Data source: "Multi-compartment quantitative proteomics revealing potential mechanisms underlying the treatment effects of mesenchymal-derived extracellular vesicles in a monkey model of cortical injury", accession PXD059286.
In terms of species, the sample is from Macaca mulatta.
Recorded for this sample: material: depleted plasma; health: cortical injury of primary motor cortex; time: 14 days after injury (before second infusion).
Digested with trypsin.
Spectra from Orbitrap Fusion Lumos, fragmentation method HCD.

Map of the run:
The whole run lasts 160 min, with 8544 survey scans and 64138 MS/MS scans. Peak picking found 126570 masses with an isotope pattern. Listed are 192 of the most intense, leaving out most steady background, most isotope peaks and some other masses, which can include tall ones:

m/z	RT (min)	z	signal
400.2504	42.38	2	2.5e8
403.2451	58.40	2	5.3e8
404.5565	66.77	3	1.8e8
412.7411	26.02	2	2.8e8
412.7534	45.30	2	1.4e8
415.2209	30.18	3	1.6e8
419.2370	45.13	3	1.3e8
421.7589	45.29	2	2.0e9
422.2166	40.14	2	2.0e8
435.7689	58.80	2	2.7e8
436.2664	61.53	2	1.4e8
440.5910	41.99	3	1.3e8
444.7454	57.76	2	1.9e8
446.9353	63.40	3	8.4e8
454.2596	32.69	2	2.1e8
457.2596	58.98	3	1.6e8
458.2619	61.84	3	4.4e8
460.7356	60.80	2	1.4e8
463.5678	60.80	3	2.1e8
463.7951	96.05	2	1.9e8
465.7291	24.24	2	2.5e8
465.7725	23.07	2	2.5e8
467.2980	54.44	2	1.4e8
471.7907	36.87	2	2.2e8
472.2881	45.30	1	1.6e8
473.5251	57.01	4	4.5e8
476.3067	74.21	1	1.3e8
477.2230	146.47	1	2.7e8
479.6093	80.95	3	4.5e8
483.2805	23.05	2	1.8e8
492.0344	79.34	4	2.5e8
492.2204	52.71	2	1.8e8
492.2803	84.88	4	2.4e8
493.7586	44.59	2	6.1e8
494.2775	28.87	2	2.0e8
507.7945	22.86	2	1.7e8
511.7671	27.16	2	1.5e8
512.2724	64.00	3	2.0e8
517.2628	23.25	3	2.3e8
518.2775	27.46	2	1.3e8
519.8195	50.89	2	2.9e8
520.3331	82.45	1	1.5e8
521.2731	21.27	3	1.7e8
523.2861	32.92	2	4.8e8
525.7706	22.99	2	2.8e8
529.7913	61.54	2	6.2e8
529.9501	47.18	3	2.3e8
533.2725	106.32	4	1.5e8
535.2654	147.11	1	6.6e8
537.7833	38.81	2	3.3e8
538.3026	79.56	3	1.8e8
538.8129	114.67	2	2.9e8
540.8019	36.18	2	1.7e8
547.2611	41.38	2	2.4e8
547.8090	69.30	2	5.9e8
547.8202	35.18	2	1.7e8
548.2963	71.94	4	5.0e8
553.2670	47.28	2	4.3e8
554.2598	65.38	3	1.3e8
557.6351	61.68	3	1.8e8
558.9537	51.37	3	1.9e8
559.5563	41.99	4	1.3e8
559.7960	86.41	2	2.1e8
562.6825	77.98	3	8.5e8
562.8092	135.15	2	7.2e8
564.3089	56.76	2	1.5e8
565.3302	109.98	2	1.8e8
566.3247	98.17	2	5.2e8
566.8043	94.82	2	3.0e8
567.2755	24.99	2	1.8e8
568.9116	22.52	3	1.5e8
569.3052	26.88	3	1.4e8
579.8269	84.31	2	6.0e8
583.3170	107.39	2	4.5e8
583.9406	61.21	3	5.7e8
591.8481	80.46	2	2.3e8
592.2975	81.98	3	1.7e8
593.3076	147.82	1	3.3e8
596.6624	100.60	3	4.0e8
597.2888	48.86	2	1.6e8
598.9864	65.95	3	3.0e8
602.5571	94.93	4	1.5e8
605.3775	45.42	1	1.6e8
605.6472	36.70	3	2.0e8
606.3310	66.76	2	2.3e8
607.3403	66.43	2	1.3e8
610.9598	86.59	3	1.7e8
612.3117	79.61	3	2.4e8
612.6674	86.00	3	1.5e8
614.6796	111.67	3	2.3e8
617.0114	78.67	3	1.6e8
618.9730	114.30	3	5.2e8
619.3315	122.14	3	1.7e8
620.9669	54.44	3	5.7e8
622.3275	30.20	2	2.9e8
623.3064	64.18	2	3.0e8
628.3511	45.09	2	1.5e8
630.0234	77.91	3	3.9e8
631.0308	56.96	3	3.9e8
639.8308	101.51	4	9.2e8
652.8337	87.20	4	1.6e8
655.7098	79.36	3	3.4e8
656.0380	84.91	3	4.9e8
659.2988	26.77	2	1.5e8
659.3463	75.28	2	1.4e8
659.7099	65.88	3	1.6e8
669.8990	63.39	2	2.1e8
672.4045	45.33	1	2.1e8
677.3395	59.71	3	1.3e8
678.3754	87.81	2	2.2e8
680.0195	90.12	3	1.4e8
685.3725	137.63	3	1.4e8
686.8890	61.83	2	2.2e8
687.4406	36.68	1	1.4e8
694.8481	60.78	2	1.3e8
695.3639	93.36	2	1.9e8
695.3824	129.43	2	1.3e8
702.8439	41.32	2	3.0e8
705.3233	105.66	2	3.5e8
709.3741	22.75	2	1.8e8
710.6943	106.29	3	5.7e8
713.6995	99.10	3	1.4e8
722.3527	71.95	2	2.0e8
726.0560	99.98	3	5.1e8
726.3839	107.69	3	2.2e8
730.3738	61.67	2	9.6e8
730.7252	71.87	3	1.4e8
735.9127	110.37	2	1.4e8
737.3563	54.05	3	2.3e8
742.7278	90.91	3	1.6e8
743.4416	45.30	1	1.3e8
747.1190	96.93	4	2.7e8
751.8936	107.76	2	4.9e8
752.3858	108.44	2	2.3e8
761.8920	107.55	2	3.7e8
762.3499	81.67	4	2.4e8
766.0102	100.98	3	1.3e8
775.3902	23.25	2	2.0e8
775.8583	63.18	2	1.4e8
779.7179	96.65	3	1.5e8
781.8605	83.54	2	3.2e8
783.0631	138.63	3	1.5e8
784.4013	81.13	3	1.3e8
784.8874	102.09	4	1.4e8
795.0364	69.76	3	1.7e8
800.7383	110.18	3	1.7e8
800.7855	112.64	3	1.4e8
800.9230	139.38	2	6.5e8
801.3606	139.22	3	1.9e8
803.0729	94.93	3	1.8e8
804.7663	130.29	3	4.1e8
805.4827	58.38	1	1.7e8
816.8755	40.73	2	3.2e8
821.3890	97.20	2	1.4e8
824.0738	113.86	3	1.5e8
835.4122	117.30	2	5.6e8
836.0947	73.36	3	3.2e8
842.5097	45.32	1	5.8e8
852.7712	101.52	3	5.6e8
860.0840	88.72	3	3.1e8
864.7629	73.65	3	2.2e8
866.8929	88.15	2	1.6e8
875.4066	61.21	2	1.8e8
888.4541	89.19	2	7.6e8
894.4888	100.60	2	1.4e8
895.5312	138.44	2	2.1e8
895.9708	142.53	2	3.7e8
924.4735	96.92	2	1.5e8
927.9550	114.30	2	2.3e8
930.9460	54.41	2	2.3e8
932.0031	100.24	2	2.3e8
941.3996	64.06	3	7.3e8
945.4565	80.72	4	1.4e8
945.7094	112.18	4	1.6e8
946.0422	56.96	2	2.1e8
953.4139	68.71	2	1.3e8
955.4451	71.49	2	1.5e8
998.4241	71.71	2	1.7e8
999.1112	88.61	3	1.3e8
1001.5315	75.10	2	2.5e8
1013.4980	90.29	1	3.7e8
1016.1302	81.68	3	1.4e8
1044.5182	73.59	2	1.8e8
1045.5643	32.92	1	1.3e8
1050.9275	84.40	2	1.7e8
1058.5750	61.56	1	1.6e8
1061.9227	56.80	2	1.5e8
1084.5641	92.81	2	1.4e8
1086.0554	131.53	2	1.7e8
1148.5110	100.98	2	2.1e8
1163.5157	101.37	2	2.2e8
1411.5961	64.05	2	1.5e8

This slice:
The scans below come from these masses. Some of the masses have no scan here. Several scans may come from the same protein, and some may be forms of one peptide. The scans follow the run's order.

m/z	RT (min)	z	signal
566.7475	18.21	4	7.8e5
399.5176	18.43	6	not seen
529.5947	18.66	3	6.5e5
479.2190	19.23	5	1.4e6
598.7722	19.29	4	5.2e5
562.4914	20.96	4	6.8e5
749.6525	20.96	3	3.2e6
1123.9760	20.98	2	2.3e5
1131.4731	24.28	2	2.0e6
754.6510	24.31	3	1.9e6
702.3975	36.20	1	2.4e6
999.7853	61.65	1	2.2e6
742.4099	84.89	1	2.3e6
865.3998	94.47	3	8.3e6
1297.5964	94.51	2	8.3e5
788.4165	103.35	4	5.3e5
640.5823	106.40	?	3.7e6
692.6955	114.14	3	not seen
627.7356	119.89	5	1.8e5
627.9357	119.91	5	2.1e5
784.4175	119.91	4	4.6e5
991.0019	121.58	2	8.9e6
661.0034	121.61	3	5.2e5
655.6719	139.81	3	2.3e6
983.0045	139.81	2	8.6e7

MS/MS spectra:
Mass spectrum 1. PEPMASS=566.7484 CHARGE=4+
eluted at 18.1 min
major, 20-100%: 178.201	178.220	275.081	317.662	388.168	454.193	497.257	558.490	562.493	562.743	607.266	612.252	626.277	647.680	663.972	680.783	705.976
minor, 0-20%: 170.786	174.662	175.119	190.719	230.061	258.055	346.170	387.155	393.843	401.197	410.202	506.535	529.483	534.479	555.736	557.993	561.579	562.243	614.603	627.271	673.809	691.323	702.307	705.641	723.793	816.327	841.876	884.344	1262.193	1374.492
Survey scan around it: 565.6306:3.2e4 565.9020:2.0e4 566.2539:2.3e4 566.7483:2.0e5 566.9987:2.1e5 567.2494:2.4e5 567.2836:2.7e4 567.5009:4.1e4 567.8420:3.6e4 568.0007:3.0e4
Call: C[+57.0215]NLGHGHKHEC[+57.0215]DQGHGHQR
Estimated confidence: 99%
From: Cystatin kininogen-type domain-containing protein (KNG1, G7MK69)
Peak labels: prec-NH3(4+) M+1 = 562.743, prec-NH3(4+) = 562.493, y16(3+) = 626.277, y17(3+) = 663.972, y4 = 497.257, y11(2+) = 680.783, b2 = 275.081, y11(3+) = 454.193, y10(2+) = 612.252, y15(3+) = 607.266, b3 = 388.168, y5(2+) = 317.662, y14(3+) = 561.579, b2-NH3 = 258.055, y6(2+) = 346.170, y14(2+) = 841.876, y1 = 175.119, y7(2+) = 410.202, prec-H2O(4+) = 562.243

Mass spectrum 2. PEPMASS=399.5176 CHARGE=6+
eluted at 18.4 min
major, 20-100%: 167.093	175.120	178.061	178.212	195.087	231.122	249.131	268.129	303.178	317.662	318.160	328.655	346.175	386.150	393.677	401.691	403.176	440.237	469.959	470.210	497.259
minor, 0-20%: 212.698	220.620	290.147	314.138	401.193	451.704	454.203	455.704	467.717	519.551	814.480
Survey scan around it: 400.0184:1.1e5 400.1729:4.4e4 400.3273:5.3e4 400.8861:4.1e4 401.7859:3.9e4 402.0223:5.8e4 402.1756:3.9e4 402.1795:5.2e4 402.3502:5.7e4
Compared with scan 1, the neutral mass is about 128.10 Da heavier. The peaks in common include scan 1's y1, y4, y5(2+) and y6(2+). Moved by the same mass: scan 1's b2 to 403.176 (b3 here).
Call: KC[+57.0215]NLGHGHKHEC[+57.0215]DQGHGHQR
Estimated confidence: 90%
From: Cystatin kininogen-type domain-containing protein (KNG1, G7MK69)
Peak labels: y4 = 497.259, int. GH = 195.087, y5(2+) = 317.662, y7-NH3(2+) = 401.691, y2 = 303.178, b3-NH3 = 386.150, b3 = 403.176, y6(2+) = 346.175, y4(2+) = 249.131, int. GH-CO = 167.093, y3 = 440.237, y1 = 175.120, y8(2+) = 467.717, y3(2+) = 220.620

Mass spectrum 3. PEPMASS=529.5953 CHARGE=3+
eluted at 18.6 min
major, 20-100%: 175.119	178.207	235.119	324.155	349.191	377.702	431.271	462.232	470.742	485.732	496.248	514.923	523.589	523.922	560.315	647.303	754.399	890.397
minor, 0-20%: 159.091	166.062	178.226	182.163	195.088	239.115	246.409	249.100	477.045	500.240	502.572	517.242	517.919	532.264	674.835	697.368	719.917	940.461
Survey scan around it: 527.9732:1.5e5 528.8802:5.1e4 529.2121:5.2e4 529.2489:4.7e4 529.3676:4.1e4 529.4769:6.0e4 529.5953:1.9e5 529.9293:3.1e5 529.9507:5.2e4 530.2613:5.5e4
Call: THRHDWGHEKQR
Estimated confidence: 99%
From: Cystatin kininogen-type domain-containing protein (KNG1, G7MK69)
Peak labels: y7(2+) = 470.742, b5 = 647.303, prec-NH3(3+) = 523.922, y4 = 560.315, y5(2+) = 349.191, y6(2+) = 377.702, y1 = 175.119, y3 = 431.271, y6 = 754.399, b5(2+) = 324.155, prec-H2O(3+) = 523.589, y7-NH3(2+) = 462.232, b7 = 890.397, y10(2+) = 674.835, y5 = 697.368, imm W = 159.091, y7 = 940.461, b2 = 239.115, int. GH = 195.088

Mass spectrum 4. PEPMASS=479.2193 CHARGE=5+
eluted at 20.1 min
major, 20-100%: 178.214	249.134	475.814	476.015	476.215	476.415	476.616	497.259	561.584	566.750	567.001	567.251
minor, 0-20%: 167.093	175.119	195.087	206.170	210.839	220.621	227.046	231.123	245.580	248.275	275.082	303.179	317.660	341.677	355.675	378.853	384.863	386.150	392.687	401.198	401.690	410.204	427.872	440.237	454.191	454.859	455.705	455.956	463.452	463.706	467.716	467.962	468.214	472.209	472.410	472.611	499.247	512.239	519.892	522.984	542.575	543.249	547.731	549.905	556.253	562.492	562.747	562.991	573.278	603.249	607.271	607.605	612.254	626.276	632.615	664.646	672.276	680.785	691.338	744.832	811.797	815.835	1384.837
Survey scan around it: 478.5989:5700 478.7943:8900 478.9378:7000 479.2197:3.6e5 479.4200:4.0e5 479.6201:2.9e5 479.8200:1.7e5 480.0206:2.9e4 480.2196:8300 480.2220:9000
Same neutral mass as scan 2, in a different charge state, but 2 min later. Shared peaks include that scan's y1, y2, y3, y3(2+), y4, y4(2+), y5(2+) and y8(2+).
Call: KC[+57.0215]NLGHGHKHEC[+57.0215]DQGHGHQR
Estimated confidence: 99%
From: Cystatin kininogen-type domain-containing protein (KNG1, G7MK69)
Peak labels: prec-NH3(5+) M+2 = 476.215, prec-NH3(5+) M+1 = 476.015, prec-NH3(5+) = 475.814, y4 = 497.259, y14(3+) = 561.584, prec-NH3(5+) M+3 = 476.415, y4(2+) = 249.134, y15(3+) M+1 = 607.605, y11(2+) = 680.785, y9(2+) = 547.731, y10(2+) = 612.254, y7-NH3(2+) = 401.690, y3 = 440.237, y10-H2O(2+) = 603.249, y16(3+) = 626.276, y2 = 303.179, y5(2+) = 317.660, y7(2+) = 410.204, y11(3+) = 454.191, y15(3+) = 607.271, y1 = 175.119, b5-NH3 = 556.253, y6 = 691.338, y11-NH3(2+) = 672.276, b3-NH3 = 386.150, y8(2+) = 467.716, y13(3+) = 542.575, b16(3+) = 632.615, y3(2+) = 220.621, b6(2+) = 355.675, b5 = 573.278, y12(2+) = 744.832

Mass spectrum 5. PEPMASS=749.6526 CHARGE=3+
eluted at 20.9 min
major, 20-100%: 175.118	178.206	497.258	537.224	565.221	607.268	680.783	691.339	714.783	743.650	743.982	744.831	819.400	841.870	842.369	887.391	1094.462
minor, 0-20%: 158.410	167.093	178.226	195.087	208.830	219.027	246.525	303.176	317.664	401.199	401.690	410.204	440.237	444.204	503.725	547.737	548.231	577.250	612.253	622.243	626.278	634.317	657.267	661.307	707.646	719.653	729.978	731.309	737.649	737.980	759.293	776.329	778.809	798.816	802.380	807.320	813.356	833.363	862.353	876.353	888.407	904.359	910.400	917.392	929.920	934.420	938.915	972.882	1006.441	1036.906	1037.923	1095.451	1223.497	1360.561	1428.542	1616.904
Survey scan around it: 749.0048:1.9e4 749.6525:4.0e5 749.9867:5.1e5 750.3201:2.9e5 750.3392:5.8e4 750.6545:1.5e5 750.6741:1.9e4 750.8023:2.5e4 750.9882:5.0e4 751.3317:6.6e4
Relative to scan 1, this peptide measures about 17.03 Da lighter. Recurring here: scan 1's y1, y4, y5(2+), y7(2+), y10(2+), y11(2+), y14(2+) and y16(3+).
Call: C[+57.0215]N[-17.0265]LGHGHKHEC[+57.0215]DQGHGHQR
Estimated confidence: 75%
Other possibilities: something else (confidence 25%)
From: Cystatin kininogen-type domain-containing protein (KNG1, G7MK69), if the peptide is right
Peak labels: prec-NH3(3+) = 743.982, prec-H2O(3+) = 743.650, y11(2+) = 680.783, y14(2+) M+1 = 842.369, y4 = 497.258, b8 = 887.391, y6 = 691.339, y14(2+) = 841.870, y7 = 819.400, b5 = 565.221, a5 = 537.224, y9 = 1094.462, b12(2+) = 714.783, y12(2+) = 744.831, y1 = 175.118, y10 = 1223.497, y7(2+) = 410.204, y13(2+) = 813.356, y7-NH3(2+) = 401.690, y16(2+) = 938.915, y5 = 634.317, y2 = 303.176, y16(3+) = 626.278, b9-H2O = 1006.441, y8 = 934.420, b6 = 622.243, b12 = 1428.542, y15(2+) = 910.400, b10(2+) = 577.250, b7 = 759.293, y9(2+) = 547.737, int. GH = 195.087, y3 = 440.237, b17(2+) = 972.882, y14-NH3(2+) = 833.363, b9-H2O(2+) = 503.725, b18(2+) = 1036.906, y5(2+) = 317.664, y11 = 1360.561, a7 = 731.309, b11(2+) = 657.267, y10(2+) = 612.253, b13(2+) = 778.809, b8(2+) = 444.204, y8-NH3 = 917.392, y7-NH3 = 802.380, b14(2+) = 807.320, b14-NH3(2+) = 798.816, b16(2+) = 904.359, y16-H2O(2+) = 929.920, int. GH-CO = 167.093

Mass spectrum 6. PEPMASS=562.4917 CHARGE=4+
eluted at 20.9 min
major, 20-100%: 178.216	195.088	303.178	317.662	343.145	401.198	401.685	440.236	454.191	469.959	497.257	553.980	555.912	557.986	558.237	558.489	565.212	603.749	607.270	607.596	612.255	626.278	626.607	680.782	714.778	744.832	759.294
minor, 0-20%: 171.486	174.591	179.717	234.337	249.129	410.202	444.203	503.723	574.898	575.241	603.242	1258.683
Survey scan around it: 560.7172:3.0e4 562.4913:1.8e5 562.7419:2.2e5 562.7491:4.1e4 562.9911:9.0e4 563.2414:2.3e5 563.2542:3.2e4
Relative to scan 1, this peptide measures about 17.03 Da lighter. Shared peaks include scan 1's y4, y5(2+), y7(2+), y10(2+), y11(2+), y11(3+), y15(3+) and y16(3+).
Call: C[+57.0215]N[-17.0265]LGHGHKHEC[+57.0215]DQGHGHQR
Estimated confidence: 70%
Other possibilities: something else (confidence 30%)
From: Cystatin kininogen-type domain-containing protein (KNG1, G7MK69), if the peptide is right
Peak labels: prec-NH3(4+) = 558.237, prec-NH3(4+) M+1 = 558.489, y11(3+) = 454.191, y4 = 497.257, prec-H2O(4+) = 557.986, y16(4+) = 469.959, b12(2+) = 714.778, y16(3+) M+1 = 626.607, y11(2+) = 680.782, y10(2+) = 612.255, y16(3+) = 626.278, y12(2+) = 744.832, a3 = 343.145, y7-NH3(2+) = 401.685, y2 = 303.178, int. GH = 195.088, y15(3+) = 607.270, b5 = 565.212, y5(2+) = 317.662, y3 = 440.236, b7 = 759.294, y10-NH3(2+) = 603.749, b8(2+) = 444.203, y7(2+) = 410.202, b16(3+) = 603.242, b9-H2O(2+) = 503.723, y4(2+) = 249.129

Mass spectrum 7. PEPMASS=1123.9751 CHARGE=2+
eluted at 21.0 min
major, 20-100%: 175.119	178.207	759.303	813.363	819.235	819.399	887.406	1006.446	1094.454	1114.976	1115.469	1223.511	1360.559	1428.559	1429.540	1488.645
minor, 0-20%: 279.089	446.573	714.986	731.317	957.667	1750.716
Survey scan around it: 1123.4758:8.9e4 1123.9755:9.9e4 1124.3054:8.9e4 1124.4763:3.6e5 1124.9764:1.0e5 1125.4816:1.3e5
Call: C[+57.0215]N[-17.0265]LGHGHKHEC[+57.0215]DQGHGHQR
Estimated confidence: 35%
Other possibilities: something else (confidence 65%)
From: Cystatin kininogen-type domain-containing protein (KNG1, G7MK69), if the peptide is right
Peak labels: prec-NH3(2+) = 1115.469, y7 = 819.399, y11 = 1360.559, b12 = 1428.559, y9 = 1094.454, b7 = 759.303, prec-H2O(2+) = 1114.976, b8 = 887.406, y10 = 1223.511, b9-H2O = 1006.446, y1 = 175.119, y13(2+) = 813.363, y12 = 1488.645, b15 = 1750.716

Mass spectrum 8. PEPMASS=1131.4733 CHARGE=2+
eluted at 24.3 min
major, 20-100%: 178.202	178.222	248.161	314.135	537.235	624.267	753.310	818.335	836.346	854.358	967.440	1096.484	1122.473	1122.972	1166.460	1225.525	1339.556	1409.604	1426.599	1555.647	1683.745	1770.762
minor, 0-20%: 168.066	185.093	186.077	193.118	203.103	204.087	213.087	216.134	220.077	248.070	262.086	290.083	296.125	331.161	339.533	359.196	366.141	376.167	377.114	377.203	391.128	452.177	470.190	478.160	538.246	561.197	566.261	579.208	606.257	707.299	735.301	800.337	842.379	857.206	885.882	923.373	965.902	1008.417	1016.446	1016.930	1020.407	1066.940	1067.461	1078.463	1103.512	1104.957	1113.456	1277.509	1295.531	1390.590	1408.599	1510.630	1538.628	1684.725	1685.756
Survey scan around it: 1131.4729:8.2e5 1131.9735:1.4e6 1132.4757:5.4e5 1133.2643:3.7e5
Call: ETTC[+57.0215]SKESNEELTESC[+57.0215]ETK
Estimated confidence: 99%
From: Cystatin kininogen-type domain-containing protein (KNG1, G7MK69)
Peak labels: prec-NH3(2+) = 1122.972, y5 = 624.267, y12 = 1426.599, y7 = 854.358, y13 = 1555.647, y2 = 248.161, y8 = 967.440, y6 = 753.310, y4 = 537.235, b7-H2O = 818.335, b7 = 836.346, prec-H2O(2+) = 1122.473, y9 = 1096.484, b3-H2O = 314.135, y11 = 1339.556, y14 = 1683.745, y10 = 1225.525, b12 M+1 = 1409.604, y15 = 1770.762, b10 = 1166.460, int. C[+57.0215]S = 248.070, int. SK = 216.134, y16(2+) = 965.902, y6-H2O = 735.301, b5 = 579.208, b12 = 1408.599, y18(2+) = 1066.940, int. C[+57.0215]E = 290.083, y13-NH3 = 1538.628, int. C[+57.0215]SK = 376.167, b9-NH3 = 1020.407, y14(2+) = 842.379, y3 = 377.203, b5-H2O = 561.197, int. ESC[+57.0215] = 377.114, y9-H2O = 1078.463, y5-H2O = 606.257, b2-H2O = 213.087, int. C[+57.0215]ET = 391.128, b12-H2O = 1390.590, y3-H2O = 359.196, b6 = 707.299, b8 = 923.373, int. TESC[+57.0215] = 478.160, y15(2+) = 885.882, b11-H2O = 1277.509, a2 = 203.103, int. TC[+57.0215] = 262.086, int. C[+57.0215]S-CO = 220.077

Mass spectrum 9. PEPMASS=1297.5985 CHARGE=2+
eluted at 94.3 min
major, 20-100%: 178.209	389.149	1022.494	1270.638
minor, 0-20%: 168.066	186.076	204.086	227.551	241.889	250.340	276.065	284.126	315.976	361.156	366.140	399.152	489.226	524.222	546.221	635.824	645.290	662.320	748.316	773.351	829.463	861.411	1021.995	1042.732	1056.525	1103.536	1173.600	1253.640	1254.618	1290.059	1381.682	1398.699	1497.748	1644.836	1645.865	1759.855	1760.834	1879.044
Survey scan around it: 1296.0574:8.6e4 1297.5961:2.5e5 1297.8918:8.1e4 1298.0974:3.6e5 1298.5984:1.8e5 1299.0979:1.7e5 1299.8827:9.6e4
Call: C[+57.0215]DIYPGEDFVQPPSKIC[+57.0215]VGC[+57.0215]PR
Estimated confidence: 99%
From: Cystatin kininogen-type domain-containing protein (KNG1, G7MK69)
Peak labels: y11 = 1270.638, b3 = 389.149, y18(2+) M+1 = 1022.494, y12 = 1398.699, b2 = 276.065, y18(2+) = 1021.995, int. PGED = 399.152, int. PGEDF = 546.221, y10 = 1173.600, int. PGEDFV = 645.290, y6 = 748.316, a3 = 361.156, y14 = 1644.836, y12-NH3 = 1381.682, y15 = 1759.855, y7 = 861.411, y4 = 489.226, y13 = 1497.748, int. PGE = 284.126, y11(2+) = 635.824, y19(2+) = 1103.536

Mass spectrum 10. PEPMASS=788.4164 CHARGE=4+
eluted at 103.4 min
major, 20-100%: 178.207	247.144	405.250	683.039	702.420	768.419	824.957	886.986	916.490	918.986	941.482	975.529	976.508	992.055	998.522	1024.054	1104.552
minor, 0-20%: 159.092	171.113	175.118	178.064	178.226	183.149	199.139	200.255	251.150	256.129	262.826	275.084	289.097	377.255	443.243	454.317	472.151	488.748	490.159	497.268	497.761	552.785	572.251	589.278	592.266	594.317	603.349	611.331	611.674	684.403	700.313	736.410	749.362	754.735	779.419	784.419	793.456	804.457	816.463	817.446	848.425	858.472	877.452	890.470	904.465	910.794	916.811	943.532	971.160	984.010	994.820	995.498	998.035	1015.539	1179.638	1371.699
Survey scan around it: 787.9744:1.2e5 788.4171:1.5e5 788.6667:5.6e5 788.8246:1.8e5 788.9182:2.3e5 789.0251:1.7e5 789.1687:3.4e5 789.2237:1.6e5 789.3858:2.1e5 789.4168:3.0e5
Call: KIYPTVNC[+57.0215]QPLGMISLM[+15.9949]KRPPGFSPFR
Estimated confidence: 99%
From: Cystatin kininogen-type domain-containing protein (KNG1, G7MK69)
Peak labels: y18(2+) = 1024.054, y16(2+) = 918.986, y18-CH4SO(2+) = 992.055, b3 = 405.250, y16-CH4SO(2+) = 886.986, b9 = 1104.552, b8 = 976.508, y13(2+) = 768.419, y14(2+) = 824.957, y18(3+) = 683.039, b6 = 702.420, y17(2+) = 975.529, y8 = 904.465, b7 = 816.463, int. PTVNC[+57.0215]Q = 700.313, y15(2+) = 890.470, y13-CH4SO(2+) = 736.410, y17-CH4SO(2+) = 943.532, y15-CH4SO(2+) = 858.472, b8(2+) = 488.748, b6-H2O = 684.403, int. PTVNC[+57.0215] = 572.251, y18-NH3(2+) = 1015.539, int. C[+57.0215]Q = 289.097, b12 = 1371.699, b9(2+) = 552.785, int. LG = 171.113, b5 = 603.349, a3 = 377.255, y1 = 175.118

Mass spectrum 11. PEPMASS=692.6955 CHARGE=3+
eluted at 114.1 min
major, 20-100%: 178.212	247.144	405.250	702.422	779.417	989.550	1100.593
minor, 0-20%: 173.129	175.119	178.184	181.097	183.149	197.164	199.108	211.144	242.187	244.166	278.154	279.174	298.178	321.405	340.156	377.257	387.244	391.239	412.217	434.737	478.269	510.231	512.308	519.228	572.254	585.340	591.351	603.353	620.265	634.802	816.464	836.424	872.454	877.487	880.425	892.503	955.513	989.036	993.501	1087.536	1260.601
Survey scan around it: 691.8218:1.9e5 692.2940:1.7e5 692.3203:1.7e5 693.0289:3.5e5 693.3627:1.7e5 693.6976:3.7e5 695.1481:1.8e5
Compared with scan 10, the neutral mass is about 1074.57 Da lighter. Shared peaks include that scan's b3, b5, b6 and b7.
Call: KIYPTVNC[+57.0215]Q[-17.0265]PLGMISLMK
Estimated confidence: 80%
Other possibilities: KIYPTVN[-17.0265]C[+57.0215]QPLGMISLMK (confidence 5%)
From: Cystatin kininogen-type domain-containing protein (KNG1, G7MK69)
Peak labels for the leading candidate: y7 = 779.417, y9 = 989.550, b3 = 405.250, y10 = 1100.593, b6 = 702.422, y4 = 478.269, y8 = 892.503, b2 = 242.187, b3-H2O = 387.244, b5 = 603.353, a3 = 377.257, int. PTVNC[+57.0215] = 572.254, b9 = 1087.536, y15(2+) = 836.424, y11 = 1260.601, int. PL-CO = 183.149, y3 = 391.239, y5 = 591.351, b5-H2O = 585.340, y2 = 278.154, int. PT = 199.108, int. PTV = 298.178, int. PT-H2O = 181.097, int. PL = 211.144, b7 = 816.464

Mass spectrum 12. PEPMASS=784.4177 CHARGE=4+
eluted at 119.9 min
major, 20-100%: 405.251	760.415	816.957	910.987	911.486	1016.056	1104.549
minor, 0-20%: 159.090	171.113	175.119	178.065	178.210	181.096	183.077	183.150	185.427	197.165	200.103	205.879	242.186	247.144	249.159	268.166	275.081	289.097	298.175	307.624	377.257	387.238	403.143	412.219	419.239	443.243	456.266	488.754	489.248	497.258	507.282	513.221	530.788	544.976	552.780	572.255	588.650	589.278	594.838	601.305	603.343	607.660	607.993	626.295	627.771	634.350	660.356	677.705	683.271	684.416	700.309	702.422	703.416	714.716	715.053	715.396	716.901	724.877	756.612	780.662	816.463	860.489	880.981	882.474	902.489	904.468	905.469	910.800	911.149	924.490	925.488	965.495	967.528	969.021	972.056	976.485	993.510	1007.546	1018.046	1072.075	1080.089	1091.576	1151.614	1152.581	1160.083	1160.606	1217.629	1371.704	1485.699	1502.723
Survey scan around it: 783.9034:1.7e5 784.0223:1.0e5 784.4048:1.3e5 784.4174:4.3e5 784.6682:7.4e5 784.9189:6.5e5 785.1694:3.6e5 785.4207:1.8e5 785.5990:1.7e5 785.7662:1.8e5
Against scan 10, the neutral mass is about 15.99 Da lighter. Recurring here: scan 10's b6, b7, b8(2+), b9, b9(2+), b12, y1 and y8. Shifted by that mass, divided by the ion's charge: scan 10's y13(2+) to 760.415, y14(2+) to 816.957, y15(2+) to 882.474, y16(2+) to 910.987, y17(2+) to 967.528.
Call: KIYPTVNC[+57.0215]QPLGMISLMKRPPGFSPFR
Estimated confidence: 99%
From: Cystatin kininogen-type domain-containing protein (KNG1, G7MK69)
Peak labels: y18(2+) = 1016.056, y16(2+) M+1 = 911.486, y16(2+) = 910.987, y13(2+) = 760.415, b3 = 405.251, y14(2+) = 816.957, b9 = 1104.549, y17(2+) = 967.528, b6 = 702.422, b7 = 816.463, y15(2+) = 882.474, y18(3+) = 677.705, y11(2+) = 660.356, int. PTVNC[+57.0215]Q = 700.309, y12(2+) = 716.901, b17-NH3(2+) = 965.495, y18-NH3(2+) = 1007.546, y8 M+1 = 905.469, y8 = 904.468, y24(3+) = 910.800, b8 = 976.485, b8(2+) = 488.754, y10(2+) = 594.838, y13(3+) = 507.282, b3-H2O = 387.238, int. C[+57.0215]Q = 289.097, int. PTVN = 412.219, int. PLG = 268.166, y16(3+) M+1 = 607.993, y19(2+) = 1080.089, y1 = 175.119, a3 = 377.257, b9(2+) = 552.780, b5 = 603.343, y20(2+) = 1160.083, b10(2+) = 601.305, int. NC[+57.0215] = 275.081, y14(3+) = 544.976, y4-NH3 = 489.248, y9(2+) = 530.788, y15(3+) = 588.650, b12 = 1371.704, y16(3+) = 607.660, b6-H2O = 684.416, int. LG = 171.113, b2 = 242.186, int. PTV = 298.175, y3 = 419.239

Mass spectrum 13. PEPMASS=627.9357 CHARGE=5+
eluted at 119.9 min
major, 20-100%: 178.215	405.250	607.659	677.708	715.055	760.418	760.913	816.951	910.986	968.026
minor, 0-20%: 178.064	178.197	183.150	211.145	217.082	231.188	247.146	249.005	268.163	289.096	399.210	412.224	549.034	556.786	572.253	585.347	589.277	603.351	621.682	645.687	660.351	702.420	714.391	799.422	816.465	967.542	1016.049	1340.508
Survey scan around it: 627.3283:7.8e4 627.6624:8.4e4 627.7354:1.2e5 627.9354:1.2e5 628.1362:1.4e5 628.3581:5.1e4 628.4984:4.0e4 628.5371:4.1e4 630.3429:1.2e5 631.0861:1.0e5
Call: KIYPTVNC[+57.0215]QPLGMISLMKRPPGFSPFR selected as M+1
Estimated confidence: 90%
From: Cystatin kininogen-type domain-containing protein (KNG1, G7MK69)
Peak labels: y18(3+) = 677.708, y16(2+) = 910.986, y13(2+) M+1 = 760.913, y13(2+) = 760.418, b3 = 405.250, y14(2+) = 816.951, y16(3+) = 607.659, y18(2+) = 1016.049, b6 = 702.420, b5 = 603.351, b5-H2O = 585.347, y17(2+) = 967.542, b7 = 816.465, int. PL-CO = 183.150, y11(2+) = 660.351, b7-NH3 = 799.422, int. C[+57.0215]Q = 289.096, int. PL = 211.145, int. PTVNC[+57.0215] = 572.253, int. PLGM = 399.210

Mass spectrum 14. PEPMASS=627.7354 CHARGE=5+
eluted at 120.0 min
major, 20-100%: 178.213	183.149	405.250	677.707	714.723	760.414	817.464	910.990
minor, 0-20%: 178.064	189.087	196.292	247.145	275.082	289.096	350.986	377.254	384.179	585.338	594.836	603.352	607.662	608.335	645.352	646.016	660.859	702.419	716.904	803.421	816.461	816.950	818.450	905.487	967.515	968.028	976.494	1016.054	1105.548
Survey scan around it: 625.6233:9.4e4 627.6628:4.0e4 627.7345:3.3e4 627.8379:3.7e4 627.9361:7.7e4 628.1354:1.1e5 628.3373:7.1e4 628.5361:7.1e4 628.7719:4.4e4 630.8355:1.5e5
Same neutral mass as scan 12, in a different charge state and at about the same time. The peaks in common include that scan's y10(2+), y12(2+), y13(2+), y14(2+), y16(2+), y16(3+), y18(2+) and y18(3+).
Call: KIYPTVNC[+57.0215]QPLGMISLMKRPPGFSPFR
Estimated confidence: 90%
From: Cystatin kininogen-type domain-containing protein (KNG1, G7MK69)
Peak labels: y18(3+) = 677.707, y16(2+) = 910.990, y13(2+) = 760.414, b3 = 405.250, y18(2+) = 1016.054, b6 = 702.419, y14(2+) = 816.950, b5 = 603.352, y17(3+) = 645.352, b7 = 816.461, y12(2+) = 716.904, b5-H2O = 585.338, y16(3+) = 607.662, y10(2+) = 594.836, b8 = 976.494, a3 = 377.254, int. NC[+57.0215] = 275.082, int. C[+57.0215]Q = 289.096

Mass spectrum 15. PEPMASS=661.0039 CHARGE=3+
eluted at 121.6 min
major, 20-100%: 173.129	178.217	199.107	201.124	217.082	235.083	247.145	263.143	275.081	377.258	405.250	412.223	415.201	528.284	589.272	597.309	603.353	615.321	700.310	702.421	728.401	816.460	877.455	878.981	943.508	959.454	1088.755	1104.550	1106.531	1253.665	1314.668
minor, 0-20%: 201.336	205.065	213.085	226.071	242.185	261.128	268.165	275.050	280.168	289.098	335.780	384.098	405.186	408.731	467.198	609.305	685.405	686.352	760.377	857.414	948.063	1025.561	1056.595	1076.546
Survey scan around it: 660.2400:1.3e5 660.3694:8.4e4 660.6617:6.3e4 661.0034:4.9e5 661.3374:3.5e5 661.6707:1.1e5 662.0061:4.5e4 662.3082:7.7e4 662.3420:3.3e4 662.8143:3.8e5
Compared with scan 10, the neutral mass is about 1169.65 Da lighter. The peaks in common include scan 10's b3, b5, b6, b7 and b9.
Call: KIYPTVNC[+57.0215]QPLGM[+15.9949]ISLM
Estimated confidence: 90%
Other possibilities: KIYPTVNC[+57.0215]QP[+15.9949]LGMISLM (confidence 5%)
From: Cystatin kininogen-type domain-containing protein (KNG1, G7MK69)
Peak labels for the leading candidate: b3 = 405.250, b6 = 702.421, y8 = 877.455, b9 = 1104.550, y2 = 263.143, int. PLGM[+15.9949] = 415.201, b8-NH3 = 959.454, b7 = 816.460, int. PTVNC[+57.0215]Q = 700.310, b11 = 1314.668, b5 = 603.353, int. PLGM[+15.9949]IS = 615.321, a3 = 377.258, int. PLGM[+15.9949]I = 528.284, b12(2+) = 686.352, b2 = 242.185, b6-NH3 = 685.405, b7(2+) = 408.731, int. PLG = 268.165

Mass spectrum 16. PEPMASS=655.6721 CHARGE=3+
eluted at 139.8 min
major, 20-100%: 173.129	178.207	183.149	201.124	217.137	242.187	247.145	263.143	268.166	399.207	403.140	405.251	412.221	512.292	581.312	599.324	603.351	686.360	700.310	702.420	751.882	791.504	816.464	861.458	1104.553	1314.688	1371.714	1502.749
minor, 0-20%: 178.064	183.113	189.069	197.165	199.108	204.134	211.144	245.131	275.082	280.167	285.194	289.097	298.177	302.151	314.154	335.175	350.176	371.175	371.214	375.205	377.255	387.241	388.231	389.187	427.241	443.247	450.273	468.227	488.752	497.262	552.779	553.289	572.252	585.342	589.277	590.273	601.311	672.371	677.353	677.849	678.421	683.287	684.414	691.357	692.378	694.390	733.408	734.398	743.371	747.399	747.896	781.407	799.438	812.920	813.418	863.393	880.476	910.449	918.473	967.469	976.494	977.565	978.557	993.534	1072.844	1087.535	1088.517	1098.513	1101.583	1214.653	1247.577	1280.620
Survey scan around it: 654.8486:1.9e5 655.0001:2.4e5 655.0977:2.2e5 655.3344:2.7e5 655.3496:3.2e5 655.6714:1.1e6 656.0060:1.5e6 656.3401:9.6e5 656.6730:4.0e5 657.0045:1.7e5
Relative to scan 15, this peptide measures about 16.00 Da lighter. Recurring here: that scan's b3, b5, b6, b7, b9, b11, b12(2+) and y2. Moved by the same mass: scan 15's y8 to 861.458.
Call: KIYPTVNC[+57.0215]QPLGMISLM
Estimated confidence: 99%
From: Cystatin kininogen-type domain-containing protein (KNG1, G7MK69)
Peak labels: b3 = 405.251, b9 = 1104.553, y2 = 263.143, b6 = 702.420, b12(2+) = 686.360, int. PTVNC[+57.0215]Q = 700.310, int. PLG = 268.166, b7 = 816.464, int. PLGMIS = 599.324, int. PLGM = 399.207, b12 = 1371.714, b2 = 242.187, b11 = 1314.688, y8 = 861.458, int. PLGMI = 512.292, int. NC[+57.0215]Q = 403.140, b13 = 1502.749, b13(2+) = 751.882, b5 = 603.351, int. PTVN = 412.221, b8 = 976.494, a3 = 377.255, int. PTV-H2O = 280.167, b12-NH3(2+) = 677.849, b6-H2O = 684.414, y2-H2O = 245.131, int. PTVNC[+57.0215] = 572.252, b3-H2O = 387.241, b7-NH3 = 799.438, b9(2+) = 552.779, b8(2+) = 488.752, b12-H2O(2+) = 677.353, b5-H2O = 585.342, b10(2+) = 601.311, b13-NH3(2+) = 743.371, int. PTV = 298.177, b9-NH3 = 1087.535, y3 = 350.176, int. GMIS = 389.187

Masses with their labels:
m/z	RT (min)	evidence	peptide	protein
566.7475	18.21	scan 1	C[+57.0215]NLGHGHKHEC[+57.0215]DQGHGHQR	KNG1
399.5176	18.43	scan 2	KC[+57.0215]NLGHGHKHEC[+57.0215]DQGHGHQR	KNG1
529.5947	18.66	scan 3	THRHDWGHEKQR	KNG1
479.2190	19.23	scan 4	KC[+57.0215]NLGHGHKHEC[+57.0215]DQGHGHQR	KNG1
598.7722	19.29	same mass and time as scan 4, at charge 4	KC[+57.0215]NLGHGHKHEC[+57.0215]DQGHGHQR	KNG1
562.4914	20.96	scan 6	C[+57.0215]N[-17.0265]LGHGHKHEC[+57.0215]DQGHGHQR (uncertain)	KNG1, if the peptide is right
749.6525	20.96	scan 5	C[+57.0215]N[-17.0265]LGHGHKHEC[+57.0215]DQGHGHQR (uncertain)	KNG1, if the peptide is right
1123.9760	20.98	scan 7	C[+57.0215]N[-17.0265]LGHGHKHEC[+57.0215]DQGHGHQR (only a guess)	KNG1, if the peptide is right
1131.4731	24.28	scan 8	ETTC[+57.0215]SKESNEELTESC[+57.0215]ETK	KNG1
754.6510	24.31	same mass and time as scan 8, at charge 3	ETTC[+57.0215]SKESNEELTESC[+57.0215]ETK	KNG1
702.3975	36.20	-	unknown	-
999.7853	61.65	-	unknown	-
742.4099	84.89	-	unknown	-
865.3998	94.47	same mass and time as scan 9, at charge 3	C[+57.0215]DIYPGEDFVQPPSKIC[+57.0215]VGC[+57.0215]PR	KNG1
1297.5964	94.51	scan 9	C[+57.0215]DIYPGEDFVQPPSKIC[+57.0215]VGC[+57.0215]PR	KNG1
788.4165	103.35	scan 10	KIYPTVNC[+57.0215]QPLGMISLM[+15.9949]KRPPGFSPFR	KNG1
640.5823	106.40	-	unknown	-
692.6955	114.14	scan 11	KIYPTVNC[+57.0215]Q[-17.0265]PLGMISLMK (site uncertain)	KNG1
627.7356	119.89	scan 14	KIYPTVNC[+57.0215]QPLGMISLMKRPPGFSPFR	KNG1
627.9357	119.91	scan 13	KIYPTVNC[+57.0215]QPLGMISLMKRPPGFSPFR selected as M+1	KNG1
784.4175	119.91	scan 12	KIYPTVNC[+57.0215]QPLGMISLMKRPPGFSPFR	KNG1
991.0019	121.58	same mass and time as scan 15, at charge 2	KIYPTVNC[+57.0215]QPLGM[+15.9949]ISLM (site uncertain)	KNG1
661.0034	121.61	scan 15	KIYPTVNC[+57.0215]QPLGM[+15.9949]ISLM (site uncertain)	KNG1
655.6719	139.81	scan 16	KIYPTVNC[+57.0215]QPLGMISLM	KNG1
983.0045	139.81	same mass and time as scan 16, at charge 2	KIYPTVNC[+57.0215]QPLGMISLM	KNG1

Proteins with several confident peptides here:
- Scans 1, 2, 3, 4, 8, 9, 10, 11, 12, 13, 14, 15 and 16: 8 peptides of Cystatin kininogen-type domain-containing protein (KNG1, G7MK69). These scans cover residues 248-269, 325-343, 363-389 and 426-457 of its 644 residues. Scans 5, 6 and 7 may belong here too.